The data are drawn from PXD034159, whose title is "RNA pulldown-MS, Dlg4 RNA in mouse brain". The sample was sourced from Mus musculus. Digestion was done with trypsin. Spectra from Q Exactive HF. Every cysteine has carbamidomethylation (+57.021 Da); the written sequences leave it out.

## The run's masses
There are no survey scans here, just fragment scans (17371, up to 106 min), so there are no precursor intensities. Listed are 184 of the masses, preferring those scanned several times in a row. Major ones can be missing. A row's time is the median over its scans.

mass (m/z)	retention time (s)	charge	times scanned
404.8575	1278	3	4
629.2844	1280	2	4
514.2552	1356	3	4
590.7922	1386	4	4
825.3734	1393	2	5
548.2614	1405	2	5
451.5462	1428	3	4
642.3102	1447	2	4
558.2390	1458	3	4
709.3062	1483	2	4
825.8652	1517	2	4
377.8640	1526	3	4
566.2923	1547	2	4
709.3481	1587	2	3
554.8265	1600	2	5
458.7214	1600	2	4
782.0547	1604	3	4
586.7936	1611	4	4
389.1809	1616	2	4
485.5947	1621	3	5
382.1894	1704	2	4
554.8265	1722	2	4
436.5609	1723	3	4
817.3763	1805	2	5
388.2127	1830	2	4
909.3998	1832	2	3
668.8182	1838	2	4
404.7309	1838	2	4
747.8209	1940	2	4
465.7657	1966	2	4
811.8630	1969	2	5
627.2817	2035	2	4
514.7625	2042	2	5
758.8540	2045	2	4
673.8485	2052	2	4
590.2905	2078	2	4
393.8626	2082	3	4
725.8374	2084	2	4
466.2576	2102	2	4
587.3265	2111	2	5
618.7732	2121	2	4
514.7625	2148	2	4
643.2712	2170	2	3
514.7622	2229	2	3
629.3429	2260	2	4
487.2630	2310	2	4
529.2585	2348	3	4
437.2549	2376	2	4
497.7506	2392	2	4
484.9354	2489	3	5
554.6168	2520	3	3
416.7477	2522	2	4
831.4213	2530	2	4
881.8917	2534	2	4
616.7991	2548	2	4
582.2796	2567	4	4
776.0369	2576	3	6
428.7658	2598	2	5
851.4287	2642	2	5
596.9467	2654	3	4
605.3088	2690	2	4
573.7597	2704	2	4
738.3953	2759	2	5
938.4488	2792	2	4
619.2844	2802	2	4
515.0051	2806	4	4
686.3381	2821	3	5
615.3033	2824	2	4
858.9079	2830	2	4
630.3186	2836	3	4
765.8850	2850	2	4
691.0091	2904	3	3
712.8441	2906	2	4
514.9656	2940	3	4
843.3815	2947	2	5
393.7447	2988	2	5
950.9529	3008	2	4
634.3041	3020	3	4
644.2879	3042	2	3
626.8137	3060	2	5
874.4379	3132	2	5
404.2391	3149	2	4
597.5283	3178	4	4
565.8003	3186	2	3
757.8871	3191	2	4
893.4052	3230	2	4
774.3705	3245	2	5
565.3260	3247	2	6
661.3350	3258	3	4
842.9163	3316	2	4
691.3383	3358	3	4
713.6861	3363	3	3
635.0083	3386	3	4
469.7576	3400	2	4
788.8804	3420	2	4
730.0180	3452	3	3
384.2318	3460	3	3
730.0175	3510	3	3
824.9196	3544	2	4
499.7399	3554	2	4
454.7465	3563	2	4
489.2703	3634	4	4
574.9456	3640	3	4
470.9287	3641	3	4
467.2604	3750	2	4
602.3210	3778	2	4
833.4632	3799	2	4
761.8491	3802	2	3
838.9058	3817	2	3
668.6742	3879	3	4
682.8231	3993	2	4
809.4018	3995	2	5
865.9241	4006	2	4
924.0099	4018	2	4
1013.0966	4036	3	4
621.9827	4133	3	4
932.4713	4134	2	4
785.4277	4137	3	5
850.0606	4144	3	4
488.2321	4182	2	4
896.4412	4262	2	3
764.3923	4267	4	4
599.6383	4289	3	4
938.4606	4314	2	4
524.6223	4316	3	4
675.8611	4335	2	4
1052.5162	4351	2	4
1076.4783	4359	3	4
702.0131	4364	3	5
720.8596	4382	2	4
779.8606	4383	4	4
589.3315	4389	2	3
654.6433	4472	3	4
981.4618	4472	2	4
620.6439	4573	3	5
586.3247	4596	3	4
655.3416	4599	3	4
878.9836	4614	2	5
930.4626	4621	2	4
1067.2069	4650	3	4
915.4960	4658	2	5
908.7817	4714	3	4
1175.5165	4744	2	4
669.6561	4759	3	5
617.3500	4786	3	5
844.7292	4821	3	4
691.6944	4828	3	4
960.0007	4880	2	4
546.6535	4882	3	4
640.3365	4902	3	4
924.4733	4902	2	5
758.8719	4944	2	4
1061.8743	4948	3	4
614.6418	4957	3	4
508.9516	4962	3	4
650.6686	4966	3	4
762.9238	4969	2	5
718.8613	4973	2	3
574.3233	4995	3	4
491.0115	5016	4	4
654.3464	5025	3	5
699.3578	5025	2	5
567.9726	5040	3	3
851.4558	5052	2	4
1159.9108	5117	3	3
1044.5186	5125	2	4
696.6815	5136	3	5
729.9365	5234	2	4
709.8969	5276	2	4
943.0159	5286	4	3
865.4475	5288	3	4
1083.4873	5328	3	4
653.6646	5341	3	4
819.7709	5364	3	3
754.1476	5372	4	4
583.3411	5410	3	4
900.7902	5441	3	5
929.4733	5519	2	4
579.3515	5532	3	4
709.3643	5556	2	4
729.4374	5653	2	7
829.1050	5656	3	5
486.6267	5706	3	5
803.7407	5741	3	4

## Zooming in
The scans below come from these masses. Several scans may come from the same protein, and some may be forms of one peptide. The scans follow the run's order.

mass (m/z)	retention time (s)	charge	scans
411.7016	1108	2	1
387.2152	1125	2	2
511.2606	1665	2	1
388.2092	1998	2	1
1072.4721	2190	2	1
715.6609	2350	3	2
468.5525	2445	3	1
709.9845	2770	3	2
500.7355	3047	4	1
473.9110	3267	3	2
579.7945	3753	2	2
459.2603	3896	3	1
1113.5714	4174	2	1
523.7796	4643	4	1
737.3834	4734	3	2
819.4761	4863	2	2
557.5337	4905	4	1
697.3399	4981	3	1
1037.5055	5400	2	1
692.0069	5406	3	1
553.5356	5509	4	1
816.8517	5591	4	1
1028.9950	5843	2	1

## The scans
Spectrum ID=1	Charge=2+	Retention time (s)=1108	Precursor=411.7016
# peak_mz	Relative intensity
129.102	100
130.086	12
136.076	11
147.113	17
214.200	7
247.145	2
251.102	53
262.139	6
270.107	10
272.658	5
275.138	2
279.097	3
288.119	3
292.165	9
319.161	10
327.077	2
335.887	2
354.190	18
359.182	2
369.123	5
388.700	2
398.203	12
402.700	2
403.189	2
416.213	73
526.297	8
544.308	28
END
Peaks accounted for: y1 = 147.11, y2 = 262.14, y3 = 319.16, y4 = 416.21, y5 = 544.31, y5^2 = 272.66, y6^2 = 354.19, b2 = 279.10, y1-18 = 129.10, y1-17 = 130.09, y4-18 = 398.20, y5-18 = 526.30, a2 = 251.10, precursor-18^2 = 402.70, precursor-17^2 = 403.19, int. PGD = 270.11, int. YK = 292.17, immonium Y = 136.08
Candidate: DYKPGDK
Posterior probability: 0.99

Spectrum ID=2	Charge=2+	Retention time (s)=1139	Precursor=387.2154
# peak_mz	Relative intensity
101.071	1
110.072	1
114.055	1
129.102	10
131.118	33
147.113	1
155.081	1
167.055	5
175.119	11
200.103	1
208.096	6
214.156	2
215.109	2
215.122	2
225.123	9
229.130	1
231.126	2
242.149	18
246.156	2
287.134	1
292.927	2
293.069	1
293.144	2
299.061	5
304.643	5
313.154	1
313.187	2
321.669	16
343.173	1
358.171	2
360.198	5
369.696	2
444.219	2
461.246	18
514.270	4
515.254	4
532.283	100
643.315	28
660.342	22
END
Peaks accounted for: y1 = 175.12, y2 = 246.16, y3 = 360.20, y4 = 461.25, y4^2 = 231.13, y5 = 532.28, y6 = 660.34, b2 = 242.15, b3 = 313.19, y2-17 = 229.13, y3-17 = 343.17, y4-17 = 444.22, y5-18 = 514.27, y5-17 = 515.25, y6-17 = 643.32, y6-18^2 = 321.67, b2-17 = 225.12, a2 = 214.16, int. QA = 200.10, int. ATN = 287.13, int. ATNA = 358.17, immonium Q = 101.07
Candidate: LQATNAR
Posterior probability: 0.99

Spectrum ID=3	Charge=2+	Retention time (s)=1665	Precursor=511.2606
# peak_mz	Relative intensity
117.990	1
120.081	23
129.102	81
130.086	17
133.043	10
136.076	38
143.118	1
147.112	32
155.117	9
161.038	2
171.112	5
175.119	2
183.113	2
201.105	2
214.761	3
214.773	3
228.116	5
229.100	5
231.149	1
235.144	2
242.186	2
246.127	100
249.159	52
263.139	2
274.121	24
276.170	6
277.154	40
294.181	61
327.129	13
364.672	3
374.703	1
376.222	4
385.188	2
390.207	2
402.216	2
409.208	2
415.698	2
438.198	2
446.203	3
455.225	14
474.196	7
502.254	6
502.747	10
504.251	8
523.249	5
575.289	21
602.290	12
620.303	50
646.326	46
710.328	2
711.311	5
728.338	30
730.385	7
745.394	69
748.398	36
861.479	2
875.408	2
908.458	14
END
Peaks accounted for: y1 = 147.11, y2 = 294.18, y3 = 409.21, y4 = 523.25, y5 = 620.30, y6 = 748.40, y6^2 = 374.70, y7 = 861.48, b2 = 274.12, b3 = 402.22, b6 = 728.34, b6^2 = 364.67, b7 = 875.41, y1-18 = 129.10, y1-17 = 130.09, y2-18 = 276.17, y2-17 = 277.15, y5-18 = 602.29, y6-18 = 730.39, b3-17 = 385.19, b6-18 = 710.33, b6-17 = 711.31, a1 = 133.04, a2 = 246.13, precursor-18^2 = 502.25, precursor-17^2 = 502.75, int. IK = 242.19, int. PND = 327.13, int. KPND = 455.23, int. PNDF = 474.20, immonium F = 120.08
Candidate: CIKPNDFK
Posterior probability: 0.99
Probably mixed in: IYVAANSGAR, charge 2, m/z 511.27; its peaks: y1 = 175.12, b3 = 376.22, y4 = 390.21, y5 = 504.25, y6 = 575.29, y7 = 646.33, y8 = 745.39, y9 = 908.46

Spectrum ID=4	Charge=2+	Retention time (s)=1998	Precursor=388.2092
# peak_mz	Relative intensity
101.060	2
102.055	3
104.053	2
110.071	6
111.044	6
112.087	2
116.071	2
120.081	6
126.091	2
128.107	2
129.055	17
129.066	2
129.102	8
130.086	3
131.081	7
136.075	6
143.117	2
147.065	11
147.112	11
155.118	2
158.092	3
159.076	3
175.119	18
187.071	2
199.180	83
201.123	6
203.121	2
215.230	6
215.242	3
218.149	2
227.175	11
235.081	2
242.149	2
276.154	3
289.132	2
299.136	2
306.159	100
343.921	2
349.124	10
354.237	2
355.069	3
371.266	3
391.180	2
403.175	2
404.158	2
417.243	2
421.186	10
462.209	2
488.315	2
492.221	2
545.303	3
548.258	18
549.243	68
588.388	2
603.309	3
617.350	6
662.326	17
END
Peaks accounted for: y1 = 175.12, y2 = 306.16, y3 = 421.19, y4 = 492.22, y5 = 549.24, y6 = 662.33, b2 = 227.18, y1-17 = 158.09, y2-17 = 289.13, y3-18 = 403.18, y3-17 = 404.16, a2 = 199.18, int. GA = 129.07, int. AN(deam)-28 = 159.08, int. AN(deam) = 187.07, int. IGA = 242.15, immonium M = 104.05, immonium R-17 = 112.09
Candidate: IIGAN(deam)MR
Posterior probability: 0.99

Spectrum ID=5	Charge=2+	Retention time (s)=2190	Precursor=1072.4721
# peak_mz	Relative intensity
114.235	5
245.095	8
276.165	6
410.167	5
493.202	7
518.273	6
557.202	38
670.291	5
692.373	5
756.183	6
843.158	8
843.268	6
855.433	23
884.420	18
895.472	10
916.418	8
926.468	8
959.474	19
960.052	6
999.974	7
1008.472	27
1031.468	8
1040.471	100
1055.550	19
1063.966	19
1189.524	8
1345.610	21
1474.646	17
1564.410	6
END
Peaks accounted for: y2 = 276.17, y8 = 959.47, y10 = 1189.52, y12 = 1345.61, y13 = 1474.65, y16^2 = 916.42, b5 = 410.17, b6 = 557.20, b7 = 670.29, y8-64 = 895.47, y16-64^2 = 884.42, b6-64 = 493.20, precursor-64^2 = 1040.47, precursor-17^2 = 1063.97
Candidate: (pyro)-QGGSPM(ox)IEGVDDAKEM(ox)AHTR
Posterior probability: 0.90

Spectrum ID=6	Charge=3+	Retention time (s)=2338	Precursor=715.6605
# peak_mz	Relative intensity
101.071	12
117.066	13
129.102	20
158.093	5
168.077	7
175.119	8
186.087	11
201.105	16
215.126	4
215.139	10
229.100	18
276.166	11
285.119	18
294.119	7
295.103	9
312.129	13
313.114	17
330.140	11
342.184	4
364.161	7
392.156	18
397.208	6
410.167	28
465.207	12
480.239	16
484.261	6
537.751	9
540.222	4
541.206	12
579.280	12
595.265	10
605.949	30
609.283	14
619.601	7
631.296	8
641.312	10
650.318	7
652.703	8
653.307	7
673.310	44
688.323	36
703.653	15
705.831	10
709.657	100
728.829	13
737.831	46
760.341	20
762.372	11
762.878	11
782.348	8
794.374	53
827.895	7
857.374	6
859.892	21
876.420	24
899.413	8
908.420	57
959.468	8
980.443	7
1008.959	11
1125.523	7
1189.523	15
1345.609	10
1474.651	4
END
Relative to scan 5, the neutral mass is about 1.03 Da heavier. Recurring here: scan 5's y2, y8, y10, y12 and y13.
Peaks accounted for: y1 = 175.12, y2 = 276.17, y4 = 484.26, y5 = 631.30, y6 = 760.34, y8 = 959.47, y8^2 = 480.24, y9^2 = 537.75, y10 = 1189.52, y10^2 = 595.27, y12 = 1345.61, y12^2 = 673.31, y13 = 1474.65, y13^2 = 737.83, y14^2 = 794.37, y15^2 = 859.89, y16^2 = 908.42, y18^2 = 980.44, y19^2 = 1008.96, b2 = 186.09, b4 = 330.14, b9 = 857.37, y10-64 = 1125.52, y12-64^2 = 641.31, y13-64^2 = 705.83, y13-18^2 = 728.83, y14-64^2 = 762.37, y15-64^2 = 827.90, y16-64^2 = 876.42, y16-18^2 = 899.41, b2-18 = 168.08, b4-18 = 312.13, b4-17 = 313.11, b5-17 = 410.17, b6-18 = 540.22, b6-17 = 541.21, b7-18 = 653.31, b8-18 = 782.35, a1 = 101.07, a2 = 158.09, precursor-18^3 = 709.66, int. PM-28 = 201.11, int. PM = 229.10, int. PMI = 342.18, y14-64^2 13C = 762.88
Candidate: QGGSPMIEGVDDAKEM(ox)AHTR
Posterior probability: 0.99

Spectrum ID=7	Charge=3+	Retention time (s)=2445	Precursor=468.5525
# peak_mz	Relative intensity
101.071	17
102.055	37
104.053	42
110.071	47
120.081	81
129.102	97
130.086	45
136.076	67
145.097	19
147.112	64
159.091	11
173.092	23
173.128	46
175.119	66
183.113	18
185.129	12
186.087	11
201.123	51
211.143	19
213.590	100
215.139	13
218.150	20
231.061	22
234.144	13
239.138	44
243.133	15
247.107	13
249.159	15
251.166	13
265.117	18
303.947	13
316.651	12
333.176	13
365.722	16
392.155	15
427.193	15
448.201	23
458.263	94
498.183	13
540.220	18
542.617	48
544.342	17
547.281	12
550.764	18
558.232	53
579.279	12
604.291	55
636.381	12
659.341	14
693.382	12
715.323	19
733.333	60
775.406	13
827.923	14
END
Relative to scan 6, the neutral mass is about 741.32 Da lighter. Shared peaks include scan 6's b2. Shifted by that mass: scan 6's y8 to 218.15 (y2 here), y10 to 448.20 (y4 here), y12 to 604.29 (y6 here), y13 to 733.33 (y7 here).
Peaks accounted for: y1 = 147.11, y2 = 218.15, y3 = 333.18, y4 = 448.20, y6 = 604.29, y7 = 733.33, b2 = 186.09, b5 = 427.19, b6 = 558.23, y1-18 = 129.10, y1-17 = 130.09, y2-17 = 201.12, y7-18 = 715.32, b6-18 = 540.22, a1 = 101.07, immonium E = 102.06, immonium M = 104.05
Candidate: QGGSPMIEGVDDAK
Posterior probability: 0.99

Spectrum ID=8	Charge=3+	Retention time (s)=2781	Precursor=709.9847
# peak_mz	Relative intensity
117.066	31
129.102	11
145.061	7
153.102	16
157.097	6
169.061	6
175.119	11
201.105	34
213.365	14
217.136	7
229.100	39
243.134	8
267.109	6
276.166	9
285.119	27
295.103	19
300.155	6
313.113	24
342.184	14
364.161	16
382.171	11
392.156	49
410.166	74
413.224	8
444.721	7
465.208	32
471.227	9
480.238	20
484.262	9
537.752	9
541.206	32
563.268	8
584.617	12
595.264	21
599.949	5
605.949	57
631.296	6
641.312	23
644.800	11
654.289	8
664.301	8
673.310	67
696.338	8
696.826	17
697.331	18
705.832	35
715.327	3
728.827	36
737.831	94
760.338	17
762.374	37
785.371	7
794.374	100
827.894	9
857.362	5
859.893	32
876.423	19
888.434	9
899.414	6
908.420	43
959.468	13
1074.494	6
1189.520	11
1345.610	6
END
Against scan 5, the neutral mass is about 16.00 Da lighter. Recurring here: scan 5's b5, y2, y8, y10 and y12. Shifted by that mass, divided by the ion's charge: that scan's b6 to 541.21, b7 to 654.29, y16^2 to 908.42.
Peaks accounted for: y1 = 175.12, y2 = 276.17, y3 = 413.22, y4 = 484.26, y5 = 631.30, y6 = 760.34, y7 = 888.43, y7^2 = 444.72, y8 = 959.47, y8^2 = 480.24, y9 = 1074.49, y9^2 = 537.75, y10 = 1189.52, y10^2 = 595.26, y11^2 = 644.80, y12 = 1345.61, y12^2 = 673.31, y13^2 = 737.83, y14^2 = 794.37, y15^2 = 859.89, y16^2 = 908.42, b2 = 169.06, b4 = 313.11, b5 = 410.17, b6 = 541.21, b7 = 654.29, y6-64 = 696.34, y10-64^2 = 563.27, y12-64^2 = 641.31, y12-18^2 = 664.30, y13-64^2 = 705.83, y13-18^2 = 728.83, y14-64^2 = 762.37, y14-18^2 = 785.37, y15-64^2 = 827.89, y16-64^2 = 876.42, y16-18^2 = 899.41, b4-18 = 295.10, b5-18 = 392.16, a4 = 285.12, a5 = 382.17, int. GS-28 = 117.07, int. GV-28 = 129.10, int. GS = 145.06, int. GV = 157.10, int. PM-28 = 201.11, int. PM = 229.10, int. IE = 243.13, int. IEG = 300.16, int. PMI = 342.18, int. PMIE = 471.23
Candidate: (pyro)-QGGSPMIEGVDDAKEM(ox)AHTR
Posterior probability: 0.99

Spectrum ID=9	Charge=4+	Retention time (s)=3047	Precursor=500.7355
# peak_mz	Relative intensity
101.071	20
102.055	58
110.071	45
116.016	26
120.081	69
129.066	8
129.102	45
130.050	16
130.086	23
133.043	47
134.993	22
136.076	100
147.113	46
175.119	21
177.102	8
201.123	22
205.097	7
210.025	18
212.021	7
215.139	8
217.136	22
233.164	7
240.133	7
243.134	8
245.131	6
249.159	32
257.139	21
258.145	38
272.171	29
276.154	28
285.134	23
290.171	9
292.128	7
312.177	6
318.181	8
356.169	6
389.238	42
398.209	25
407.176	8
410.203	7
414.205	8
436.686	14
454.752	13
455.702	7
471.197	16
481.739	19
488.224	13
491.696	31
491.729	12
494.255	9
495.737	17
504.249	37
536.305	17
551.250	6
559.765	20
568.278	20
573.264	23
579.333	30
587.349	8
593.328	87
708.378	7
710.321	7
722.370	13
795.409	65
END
Peaks accounted for: y1 = 147.11, y2 = 276.15, y3 = 389.24, y4 = 536.31, y5 = 593.33, y6 = 722.37, b2 = 285.13, b3 = 356.17, b4 = 471.20, b7^2 = 414.21, b8^2 = 495.74, b9^2 = 559.77, y1-18 = 129.10, y1-17 = 130.09, y2-18 = 258.15, b9-17^2 = 551.25, a2 = 257.14, int. GF-28 = 177.10, int. GF = 205.10, int. LE-28 = 215.14, int. LE = 243.13, int. YQ = 292.13, int. GFL = 318.18, immonium Q = 101.07, immonium E = 102.06, immonium H = 110.07, immonium F = 120.08, immonium C(cam) = 133.04, immonium Y = 136.08
Candidate: HFADKVEYQCEGFLEK
Posterior probability: 0.99

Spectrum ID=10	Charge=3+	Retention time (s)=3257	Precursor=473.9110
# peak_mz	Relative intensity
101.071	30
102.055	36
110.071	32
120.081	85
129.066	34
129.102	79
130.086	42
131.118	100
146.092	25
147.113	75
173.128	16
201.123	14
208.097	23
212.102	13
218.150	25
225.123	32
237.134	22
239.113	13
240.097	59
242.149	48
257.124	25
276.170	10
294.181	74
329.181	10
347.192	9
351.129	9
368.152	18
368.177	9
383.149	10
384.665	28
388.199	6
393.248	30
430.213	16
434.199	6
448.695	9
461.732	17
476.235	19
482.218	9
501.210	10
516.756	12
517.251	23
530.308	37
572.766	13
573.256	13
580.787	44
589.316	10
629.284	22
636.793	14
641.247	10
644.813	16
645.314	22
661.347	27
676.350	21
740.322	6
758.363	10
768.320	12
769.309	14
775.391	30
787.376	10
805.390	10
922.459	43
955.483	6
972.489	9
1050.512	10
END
Peaks accounted for: y1 = 147.11, y2 = 294.18, y3 = 393.25, y4 = 530.31, y5 = 661.35, y6 = 775.39, y6^2 = 388.20, y7 = 922.46, y7^2 = 461.73, y8 = 1050.51, b2 = 242.15, y1-18 = 129.10, y1-17 = 130.09, y2-18 = 276.17, y6-17 = 758.36, y8-17^2 = 517.25, y10-17^2 = 645.31, b2-17 = 225.12, int. HV = 237.13, int. QQ = 257.12, int. MHV = 368.18, int. NMH = 383.15, int. NMHV = 482.22, immonium Q = 101.07, immonium H = 110.07, immonium F = 120.08
Candidate: LQQQFNMHVFK
Posterior probability: 0.99
Probably mixed in: KKVDDDLGTIESLEEAK, charge 4, m/z 473.25; its peaks: y2 = 218.15, y3 = 347.19, y4 = 476.24, y5 = 589.32, y6 = 676.35, y7 = 805.39

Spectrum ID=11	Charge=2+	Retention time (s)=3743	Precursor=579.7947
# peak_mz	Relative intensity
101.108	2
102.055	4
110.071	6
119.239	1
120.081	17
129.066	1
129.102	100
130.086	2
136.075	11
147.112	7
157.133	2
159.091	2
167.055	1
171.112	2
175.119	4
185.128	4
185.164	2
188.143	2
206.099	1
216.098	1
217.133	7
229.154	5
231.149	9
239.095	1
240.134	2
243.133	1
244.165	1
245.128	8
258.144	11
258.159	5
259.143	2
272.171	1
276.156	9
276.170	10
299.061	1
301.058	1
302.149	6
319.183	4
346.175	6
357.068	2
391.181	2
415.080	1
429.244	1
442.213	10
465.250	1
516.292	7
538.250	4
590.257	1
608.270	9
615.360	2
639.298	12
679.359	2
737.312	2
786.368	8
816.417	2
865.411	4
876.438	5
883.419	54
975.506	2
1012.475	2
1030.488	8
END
Peaks accounted for: y1 = 147.11, y2 = 276.16, y3 = 391.18, y4 = 538.25, y5 = 639.30, y6 = 786.37, y8 = 1030.49, b2 = 276.17, b8 = 1012.48, y1-18 = 129.10, y1-17 = 130.09, y2-18 = 258.14, b2-18 = 258.16, b2-17 = 259.14, a1 = 101.11, int. FP-28 = 217.13, int. FP = 245.13, int. PFT = 346.18, int. PFTFD = 608.27, int. PFTFDE = 737.31, immonium E = 102.06, immonium F = 120.08
Candidate: KFPFTFDEK
Posterior probability: 0.99

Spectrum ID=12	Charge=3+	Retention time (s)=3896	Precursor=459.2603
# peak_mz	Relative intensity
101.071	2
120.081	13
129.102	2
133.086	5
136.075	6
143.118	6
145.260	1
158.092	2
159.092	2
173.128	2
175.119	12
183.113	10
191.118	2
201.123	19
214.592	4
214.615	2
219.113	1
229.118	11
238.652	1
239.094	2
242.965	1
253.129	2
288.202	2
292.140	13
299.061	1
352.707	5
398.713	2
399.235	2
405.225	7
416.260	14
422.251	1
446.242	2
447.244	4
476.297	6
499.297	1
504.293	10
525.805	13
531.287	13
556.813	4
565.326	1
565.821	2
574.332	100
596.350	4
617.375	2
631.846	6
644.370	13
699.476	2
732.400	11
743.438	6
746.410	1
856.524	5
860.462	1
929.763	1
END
Peaks accounted for: y1 = 175.12, y2 = 288.20, y9^2 = 525.81, y10^2 = 574.33, y11^2 = 631.85, b2 = 229.12, y1-17 = 158.09, y10-18^2 = 565.33, y10-17^2 = 565.82, a2 = 201.12
Candidate: LDPKTGELPHLR
Posterior probability: 0.90

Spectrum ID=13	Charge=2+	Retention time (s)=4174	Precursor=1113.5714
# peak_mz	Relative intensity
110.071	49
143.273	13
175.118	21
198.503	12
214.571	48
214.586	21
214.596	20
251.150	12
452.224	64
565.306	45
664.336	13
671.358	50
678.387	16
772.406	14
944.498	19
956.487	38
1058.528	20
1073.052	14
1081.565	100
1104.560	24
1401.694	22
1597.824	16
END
Peaks accounted for: y1 = 175.12, y5 = 671.36, y6 = 772.41, y8 = 944.50, y9 = 1058.53, y12 = 1401.69, y16^2 = 956.49, b4 = 452.22, b5 = 565.31, b6 = 678.39, y14-64 = 1597.82, precursor-64^2 = 1081.57, precursor-18^2 = 1104.56, int. LH = 251.15, immonium H = 110.07
Candidate: NSLHLLM(ox)ETLNATTPHYVR
Posterior probability: 0.99

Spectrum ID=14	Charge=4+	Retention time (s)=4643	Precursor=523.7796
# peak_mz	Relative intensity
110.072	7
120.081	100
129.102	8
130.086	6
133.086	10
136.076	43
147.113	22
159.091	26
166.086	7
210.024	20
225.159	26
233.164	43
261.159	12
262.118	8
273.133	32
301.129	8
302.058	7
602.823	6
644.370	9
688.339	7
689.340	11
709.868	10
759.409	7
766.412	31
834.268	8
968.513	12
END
Peaks accounted for: y1 = 147.11, y9 = 968.51, y11^2 = 602.82, y13^2 = 709.87, y14^2 = 766.41, b2 = 261.16, y1-18 = 129.10, y1-17 = 130.09, a2 = 233.16, int. FN = 262.12, int. NW-28 = 273.13, int. NW = 301.13, immonium H = 110.07, immonium F = 120.08, immonium W = 159.09
Candidate: LFNWIVDHVN(deam)QALHSAVK
Posterior probability: 0.65
Competing matches: LFNWIVDHVNQ(deam)ALHSAVK - 0.20
Too few site-determining ions to place the modification firmly.

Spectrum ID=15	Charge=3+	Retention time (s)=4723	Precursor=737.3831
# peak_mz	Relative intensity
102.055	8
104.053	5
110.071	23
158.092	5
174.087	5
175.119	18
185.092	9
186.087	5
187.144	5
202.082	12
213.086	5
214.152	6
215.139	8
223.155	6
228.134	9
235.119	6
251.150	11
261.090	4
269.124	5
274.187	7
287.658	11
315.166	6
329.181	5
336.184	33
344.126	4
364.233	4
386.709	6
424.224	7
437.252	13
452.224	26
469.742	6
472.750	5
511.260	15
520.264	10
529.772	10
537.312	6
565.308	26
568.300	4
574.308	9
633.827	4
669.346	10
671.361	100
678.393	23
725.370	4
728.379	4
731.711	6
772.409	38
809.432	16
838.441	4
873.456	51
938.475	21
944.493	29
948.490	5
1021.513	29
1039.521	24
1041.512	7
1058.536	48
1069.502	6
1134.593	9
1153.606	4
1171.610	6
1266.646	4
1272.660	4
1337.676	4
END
Compared with scan 13, the neutral mass is about 16.00 Da lighter. Shared peaks include that scan's b4, b5, b6, y1, y5, y6, y8 and y9. Moved by the same mass, divided by the ion's charge: scan 13's y16^2 to 948.49.
Peaks accounted for: y1 = 175.12, y2 = 274.19, y3 = 437.25, y4 = 574.31, y4^2 = 287.66, y5 = 671.36, y5^2 = 336.18, y6 = 772.41, y6^2 = 386.71, y7 = 873.46, y8 = 944.49, y8^2 = 472.75, y9 = 1058.54, y9^2 = 529.77, y10 = 1171.61, y11 = 1272.66, y16^2 = 948.49, b2 = 202.08, b3 = 315.17, b4 = 452.22, b5 = 565.31, b6 = 678.39, b7 = 809.43, b8 = 938.48, b8^2 = 469.74, b9 = 1039.52, b9^2 = 520.26, b11 = 1266.65, b11^2 = 633.83, b12 = 1337.68, b12^2 = 669.35, y1-17 = 158.09, y9-17 = 1041.51, y10-18 = 1153.61, b9-18 = 1021.51, b9-18^2 = 511.26, b10-18 = 1134.59, a2 = 174.09, a5 = 537.31, precursor-17^3 = 731.71, int. NA = 186.09, int. TL-28 = 187.14, int. TL = 215.14, int. LH-28 = 223.16, int. LN = 228.13, int. PH = 235.12, int. LH = 251.15, int. ME = 261.09, int. TLN = 329.18, int. LHL = 364.23, immonium E = 102.06, immonium M = 104.05, immonium H = 110.07
Candidate: NSLHLLMETLNATTPHYVR
Posterior probability: 0.98

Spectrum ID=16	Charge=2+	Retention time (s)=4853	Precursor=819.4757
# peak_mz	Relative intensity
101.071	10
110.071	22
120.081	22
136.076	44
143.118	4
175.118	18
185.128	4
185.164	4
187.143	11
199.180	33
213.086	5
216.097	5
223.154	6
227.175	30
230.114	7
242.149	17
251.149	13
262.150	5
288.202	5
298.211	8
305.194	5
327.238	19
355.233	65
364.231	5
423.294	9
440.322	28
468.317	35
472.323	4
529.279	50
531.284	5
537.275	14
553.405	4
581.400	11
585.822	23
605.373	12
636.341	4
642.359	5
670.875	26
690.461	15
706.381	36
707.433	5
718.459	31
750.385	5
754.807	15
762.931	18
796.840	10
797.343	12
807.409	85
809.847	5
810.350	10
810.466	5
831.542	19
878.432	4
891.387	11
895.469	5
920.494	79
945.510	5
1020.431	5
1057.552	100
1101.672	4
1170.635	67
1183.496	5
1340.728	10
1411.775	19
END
Peaks accounted for: y1 = 175.12, y2 = 262.15, y5 = 537.28, y6 = 636.34, y7 = 750.39, y8 = 807.41, y9 = 920.49, y10 = 1057.55, y10^2 = 529.28, y11 = 1170.64, y11^2 = 585.82, y12^2 = 642.36, y13 = 1340.73, y13^2 = 670.88, y14 = 1411.78, y15^2 = 762.93, b2 = 227.18, b3 = 298.21, b4 = 355.23, b5 = 468.32, b6 = 581.40, b7 = 718.46, b8 = 831.54, b11 = 1101.67, a2 = 199.18, a4 = 327.24, a5 = 440.32, a6 = 553.41, a7 = 690.46, precursor-18^2 = 810.47, int. LA = 185.13, int. LH-28 = 223.15, int. LAG = 242.15, int. LH = 251.15, int. ILH = 364.23, immonium H = 110.07, immonium F = 120.08
Candidate: ILAGILHLGNVGFASR
Posterior probability: 0.99

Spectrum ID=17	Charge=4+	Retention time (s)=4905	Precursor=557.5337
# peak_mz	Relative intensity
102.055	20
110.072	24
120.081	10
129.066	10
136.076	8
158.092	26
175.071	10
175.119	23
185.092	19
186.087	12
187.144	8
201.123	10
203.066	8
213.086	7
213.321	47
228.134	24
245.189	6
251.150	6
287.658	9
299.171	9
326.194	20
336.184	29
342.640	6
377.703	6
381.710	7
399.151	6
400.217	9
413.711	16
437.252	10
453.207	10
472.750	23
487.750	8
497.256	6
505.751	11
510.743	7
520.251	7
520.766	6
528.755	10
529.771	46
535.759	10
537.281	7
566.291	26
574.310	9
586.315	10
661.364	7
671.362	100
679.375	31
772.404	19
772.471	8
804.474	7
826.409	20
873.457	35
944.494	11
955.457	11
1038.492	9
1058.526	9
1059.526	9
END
Against scan 13, this peptide measures about 0.98 Da heavier. The peaks in common include that scan's y1, y5, y6, y8 and y9. Moved by the same mass: that scan's b4 to 453.21, b5 to 566.29, b6 to 679.38.
Peaks accounted for: y1 = 175.12, y3 = 437.25, y4 = 574.31, y4^2 = 287.66, y5 = 671.36, y5^2 = 336.18, y6 = 772.40, y7 = 873.46, y8 = 944.49, y8^2 = 472.75, y9 = 1058.53, y9^2 = 529.77, y10^2 = 586.32, b2 = 203.07, b4 = 453.21, b5 = 566.29, b6 = 679.38, b7 = 826.41, b7^2 = 413.71, b8 = 955.46, b9^2 = 528.76, y1-17 = 158.09, y6-18^2 = 377.70, y9-18^2 = 520.77, b6-18 = 661.36, b9-18 = 1038.49, a2 = 175.07, int. NA = 186.09, int. SL = 201.12, int. LN = 228.13, int. LH = 251.15, int. LNA = 299.17, int. TLNA = 400.22, immonium E = 102.06, immonium H = 110.07, immonium Y = 136.08, y9 13C = 1059.53
Candidate: N(deam)SLHLLM(ox)ETLNATTPHYVR
Posterior probability: 0.98

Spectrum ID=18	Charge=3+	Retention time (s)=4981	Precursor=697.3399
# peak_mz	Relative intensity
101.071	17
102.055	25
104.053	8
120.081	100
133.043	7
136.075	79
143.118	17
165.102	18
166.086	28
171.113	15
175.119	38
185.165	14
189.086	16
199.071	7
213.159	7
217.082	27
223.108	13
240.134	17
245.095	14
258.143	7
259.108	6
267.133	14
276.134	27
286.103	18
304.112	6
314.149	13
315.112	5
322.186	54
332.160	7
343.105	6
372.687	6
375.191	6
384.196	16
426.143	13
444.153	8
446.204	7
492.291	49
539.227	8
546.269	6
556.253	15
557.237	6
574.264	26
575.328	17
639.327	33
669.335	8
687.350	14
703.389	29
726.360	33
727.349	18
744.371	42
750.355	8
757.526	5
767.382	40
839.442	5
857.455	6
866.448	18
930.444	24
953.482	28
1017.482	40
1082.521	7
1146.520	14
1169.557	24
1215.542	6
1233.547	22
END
Peaks accounted for: y1 = 175.12, y2 = 322.19, y4 = 492.29, y5 = 639.33, y6 = 767.38, y6^2 = 384.20, y7 = 930.44, y8 = 1017.48, y9 = 1146.52, y10 = 1233.55, b5 = 574.26, b6 = 687.35, b7 = 744.37, b8 = 857.46, y5-64 = 575.33, y6-64 = 703.39, y6-17 = 750.36, y7-64 = 866.45, y8-64 = 953.48, y9-64 = 1082.52, y10-64 = 1169.56, y10-18 = 1215.54, b3-17 = 343.11, b4-17 = 444.15, b5-18 = 556.25, b5-17 = 557.24, b6-18 = 669.34, b7-18 = 726.36, b7-17 = 727.35, b8-18 = 839.44, a1 = 101.07, a5 = 546.27, int. LG-28 = 143.12, int. LG = 171.11, int. SE-28 = 189.09, int. SE-18 = 199.07, int. SE = 217.08, int. GIS-18 = 240.13, int. GIS = 258.14, int. SES-18 = 286.10, int. SES = 304.11, int. ACTL = 446.20, immonium E = 102.06, immonium M = 104.05, immonium F = 120.08, immonium C(cam) = 133.04, immonium Y = 136.08
Candidate: QACTLLGISESYQM(ox)GIFR
Posterior probability: 0.99

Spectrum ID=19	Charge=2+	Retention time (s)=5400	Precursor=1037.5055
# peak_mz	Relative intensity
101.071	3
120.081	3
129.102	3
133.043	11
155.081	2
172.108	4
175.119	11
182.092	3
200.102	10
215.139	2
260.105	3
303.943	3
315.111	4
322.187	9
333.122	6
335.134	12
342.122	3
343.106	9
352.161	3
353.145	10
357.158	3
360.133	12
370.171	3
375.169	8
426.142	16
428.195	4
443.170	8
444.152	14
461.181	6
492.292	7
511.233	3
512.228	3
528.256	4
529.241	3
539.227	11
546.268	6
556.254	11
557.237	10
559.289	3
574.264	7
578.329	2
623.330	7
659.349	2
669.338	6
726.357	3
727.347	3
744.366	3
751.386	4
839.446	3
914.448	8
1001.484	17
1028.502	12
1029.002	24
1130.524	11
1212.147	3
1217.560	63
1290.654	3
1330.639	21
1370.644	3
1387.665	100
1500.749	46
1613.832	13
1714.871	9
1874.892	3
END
Relative to scan 18, the neutral mass is about 16.00 Da lighter. Recurring here: scan 18's b5, b7, y1, y2 and y4. Shifted by that mass: scan 18's y5 to 623.33, y6 to 751.39, y7 to 914.45, y8 to 1001.48, y9 to 1130.52.
Peaks accounted for: y1 = 175.12, y2 = 322.19, y4 = 492.29, y5 = 623.33, y6 = 751.39, y7 = 914.45, y8 = 1001.48, y9 = 1130.52, y10 = 1217.56, y11 = 1330.64, y12 = 1387.67, y13 = 1500.75, y14 = 1613.83, y15 = 1714.87, y16 = 1874.89, b2 = 200.10, b3 = 360.13, b4 = 461.18, b5 = 574.26, b7 = 744.37, y12-17 = 1370.64, b2-18 = 182.09, b3-18 = 342.12, b3-17 = 343.11, b4-18 = 443.17, b4-17 = 444.15, b5-18 = 556.25, b5-17 = 557.24, b6-18 = 669.34, b7-18 = 726.36, b7-17 = 727.35, b8-18 = 839.45, a1 = 101.07, a2 = 172.11, a5 = 546.27, precursor-18^2 = 1028.50, int. TL = 215.14, int. QM = 260.11, int. ACT-18 = 315.11, int. ACT = 333.12, int. CTL-18 = 357.16, int. CTL = 375.17, immonium F = 120.08, immonium C(cam) = 133.04, precursor-18^2 13C = 1029.00
Candidate: QACTLLGISESYQMGIFR
Posterior probability: 0.99

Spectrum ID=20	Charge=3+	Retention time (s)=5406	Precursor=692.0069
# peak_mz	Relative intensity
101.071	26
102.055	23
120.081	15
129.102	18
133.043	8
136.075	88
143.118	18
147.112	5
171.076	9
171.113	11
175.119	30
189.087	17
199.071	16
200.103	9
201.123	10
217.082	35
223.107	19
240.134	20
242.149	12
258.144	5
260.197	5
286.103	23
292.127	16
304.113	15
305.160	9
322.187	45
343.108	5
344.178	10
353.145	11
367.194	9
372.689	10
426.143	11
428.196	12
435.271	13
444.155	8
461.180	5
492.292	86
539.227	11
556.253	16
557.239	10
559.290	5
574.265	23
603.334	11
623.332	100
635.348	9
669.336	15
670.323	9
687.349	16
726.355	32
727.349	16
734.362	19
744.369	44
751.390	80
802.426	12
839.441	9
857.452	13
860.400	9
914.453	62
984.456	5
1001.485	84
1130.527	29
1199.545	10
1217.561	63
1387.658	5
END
The same neutral mass as scan 19, in a different charge state and at about the same time. The peaks in common include scan 19's y4, y5, y6, y7, y8, y9, y10 and y12.
Peaks accounted for: y1 = 175.12, y2 = 322.19, y3 = 435.27, y4 = 492.29, y5 = 623.33, y6 = 751.39, y7 = 914.45, y8 = 1001.49, y9 = 1130.53, y10 = 1217.56, y12 = 1387.66, b2 = 200.10, b4 = 461.18, b5 = 574.27, b6 = 687.35, b7 = 744.37, b8 = 857.45, y2-17 = 305.16, y6-17 = 734.36, y8-17 = 984.46, y10-18 = 1199.55, b3-17 = 343.11, b4-17 = 444.16, b5-18 = 556.25, b5-17 = 557.24, b6-18 = 669.34, b6-17 = 670.32, b7-18 = 726.36, b7-17 = 727.35, b8-18 = 839.44, a1 = 101.07, int. LG-28 = 143.12, int. LG = 171.11, int. SE-28 = 189.09, int. SE-18 = 199.07, int. IS = 201.12, int. SE = 217.08, int. GIS-18 = 240.13, int. GIS = 258.14, int. SES-18 = 286.10, int. YQ = 292.13, int. SES = 304.11, immonium E = 102.06, immonium F = 120.08, immonium C(cam) = 133.04, immonium Y = 136.08
Candidate: QACTLLGISESYQMGIFR
Posterior probability: 0.99

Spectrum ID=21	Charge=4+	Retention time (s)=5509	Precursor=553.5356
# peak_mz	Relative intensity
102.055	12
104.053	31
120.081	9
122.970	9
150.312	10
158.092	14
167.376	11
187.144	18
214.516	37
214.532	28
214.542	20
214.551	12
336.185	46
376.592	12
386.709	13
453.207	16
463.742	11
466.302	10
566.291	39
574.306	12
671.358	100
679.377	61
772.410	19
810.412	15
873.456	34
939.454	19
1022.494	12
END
Against scan 15, the neutral mass is about 0.99 Da heavier. Recurring here: scan 15's y4, y5, y5^2, y6, y6^2 and y7. Moved by the same mass: scan 15's b4 to 453.21, b5 to 566.29, b6 to 679.38, b7 to 810.41, b8 to 939.45.
Peaks accounted for: y4 = 574.31, y5 = 671.36, y5^2 = 336.19, y6 = 772.41, y6^2 = 386.71, y7 = 873.46, b4 = 453.21, b5 = 566.29, b6 = 679.38, b7 = 810.41, b8 = 939.45, y1-17 = 158.09, y8-18^2 = 463.74, b9-18 = 1022.49, immonium E = 102.06, immonium M = 104.05
Candidate: N(deam)SLHLLMETLNATTPHYVR
Posterior probability: 0.95

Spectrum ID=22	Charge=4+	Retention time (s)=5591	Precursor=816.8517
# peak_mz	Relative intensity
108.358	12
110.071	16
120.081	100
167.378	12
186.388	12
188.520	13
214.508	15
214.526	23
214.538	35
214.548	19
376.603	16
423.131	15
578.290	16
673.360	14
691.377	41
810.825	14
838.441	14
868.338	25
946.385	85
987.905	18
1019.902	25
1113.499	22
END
Peaks accounted for: y11^2 = 810.83, y12^2 = 868.34, y14^2 = 946.39, y15^2 = 1019.90, b5 = 578.29, b6 = 691.38, b7 = 838.44, b9 = 1113.50, y15-64^2 = 987.91, b6-18 = 673.36, int. FCD = 423.13, immonium H = 110.07, immonium F = 120.08
Candidate: HEPLTIFCDLM(ox)GVDYEEMCHWLCHR
Posterior probability: 0.90

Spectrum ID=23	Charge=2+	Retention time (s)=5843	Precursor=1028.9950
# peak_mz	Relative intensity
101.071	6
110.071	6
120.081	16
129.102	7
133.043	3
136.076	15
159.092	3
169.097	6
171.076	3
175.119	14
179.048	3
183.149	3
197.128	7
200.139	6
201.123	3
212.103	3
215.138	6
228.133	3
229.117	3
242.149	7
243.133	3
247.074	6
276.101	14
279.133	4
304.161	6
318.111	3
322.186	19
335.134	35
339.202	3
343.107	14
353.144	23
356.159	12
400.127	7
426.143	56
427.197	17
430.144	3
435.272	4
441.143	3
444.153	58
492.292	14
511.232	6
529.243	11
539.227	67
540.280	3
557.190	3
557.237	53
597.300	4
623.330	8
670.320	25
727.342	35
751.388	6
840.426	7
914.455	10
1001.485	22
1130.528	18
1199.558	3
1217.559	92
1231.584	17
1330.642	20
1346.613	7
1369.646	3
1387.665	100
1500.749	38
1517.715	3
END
Against scan 19, the neutral mass is about 17.02 Da lighter. Shared peaks include scan 19's y6, y7, y8, y9, y10, y11, y12 and y13. Shifted by that mass: scan 19's b3 to 343.11, b4 to 444.15, b5 to 557.24, b7 to 727.34.
Peaks accounted for: y1 = 175.12, y2 = 322.19, y3 = 435.27, y4 = 492.29, y5 = 623.33, y6 = 751.39, y7 = 914.46, y8 = 1001.49, y9 = 1130.53, y10 = 1217.56, y11 = 1330.64, y12 = 1387.67, y13 = 1500.75, b3 = 343.11, b4 = 444.15, b5 = 557.24, b6 = 670.32, b7 = 727.34, b8 = 840.43, y10-18 = 1199.56, y12-18 = 1369.65, b4-18 = 426.14, b5-18 = 539.23, a5 = 529.24, int. TL-18 = 197.13, int. IS = 201.12, int. TL = 215.14, immonium Q = 101.07, immonium F = 120.08, immonium C(cam) = 133.04, immonium Y = 136.08
Candidate: (pyro)-QACTLLGISESYQMGIFR
Posterior probability: 0.99

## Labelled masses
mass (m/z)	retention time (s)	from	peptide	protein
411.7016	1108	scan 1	DYKPGDK	Myo5a
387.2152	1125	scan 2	LQATNAR	Myo5a
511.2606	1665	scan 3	CIKPNDFK	Myo5a
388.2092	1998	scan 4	IIGAN(deam)MR	Myo5a (or a close relative)
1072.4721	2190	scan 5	(pyro)-QGGSPM(ox)IEGVDDAKEM(ox)AHTR	Myo5a
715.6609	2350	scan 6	QGGSPMIEGVDDAKEM(ox)AHTR	Myo5a
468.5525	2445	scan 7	QGGSPMIEGVDDAK	Myo5a
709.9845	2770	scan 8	(pyro)-QGGSPMIEGVDDAKEM(ox)AHTR	Myo5a
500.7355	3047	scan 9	HFADKVEYQCEGFLEK	Myo5a
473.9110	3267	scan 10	LQQQFNMHVFK	Myo5a
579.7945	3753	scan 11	KFPFTFDEK	Myo5a
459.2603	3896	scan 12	LDPKTGELPHLR	Myo5a
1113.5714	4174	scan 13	NSLHLLM(ox)ETLNATTPHYVR	Myo5a
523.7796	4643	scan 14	LFNWIVDHVN(deam)QALHSAVK (uncertain)	Myo5a, if the peptide is right
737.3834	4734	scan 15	NSLHLLMETLNATTPHYVR	Myo5a
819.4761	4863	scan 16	ILAGILHLGNVGFASR	Myo5a
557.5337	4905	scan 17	N(deam)SLHLLM(ox)ETLNATTPHYVR	Myo5a
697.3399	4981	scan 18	QACTLLGISESYQM(ox)GIFR	Myo5a
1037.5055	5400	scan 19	QACTLLGISESYQMGIFR	Myo5a
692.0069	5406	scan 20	QACTLLGISESYQMGIFR	Myo5a
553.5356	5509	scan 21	N(deam)SLHLLMETLNATTPHYVR	Myo5a
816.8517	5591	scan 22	HEPLTIFCDLM(ox)GVDYEEMCHWLCHR	Myo5a
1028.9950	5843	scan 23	(pyro)-QACTLLGISESYQMGIFR	Myo5a

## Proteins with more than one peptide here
- Scans 1, 2, 3, 4, 5, 6, 7, 8, 9, 10, 11, 12, 13, 15, 16, 17, 18, 19, 20, 21, 22 and 23: 14 peptides of Unconventional myosin-Va (Myo5a, Q99104). These scans cover residues 30-36, 52-63, 234-240, 290-343, 354-378, 394-400, 461-471, 552-567 and 641-675 of its 1853 residues. 1 of the peptides could also come from a close relative. Scan 14 may belong here too.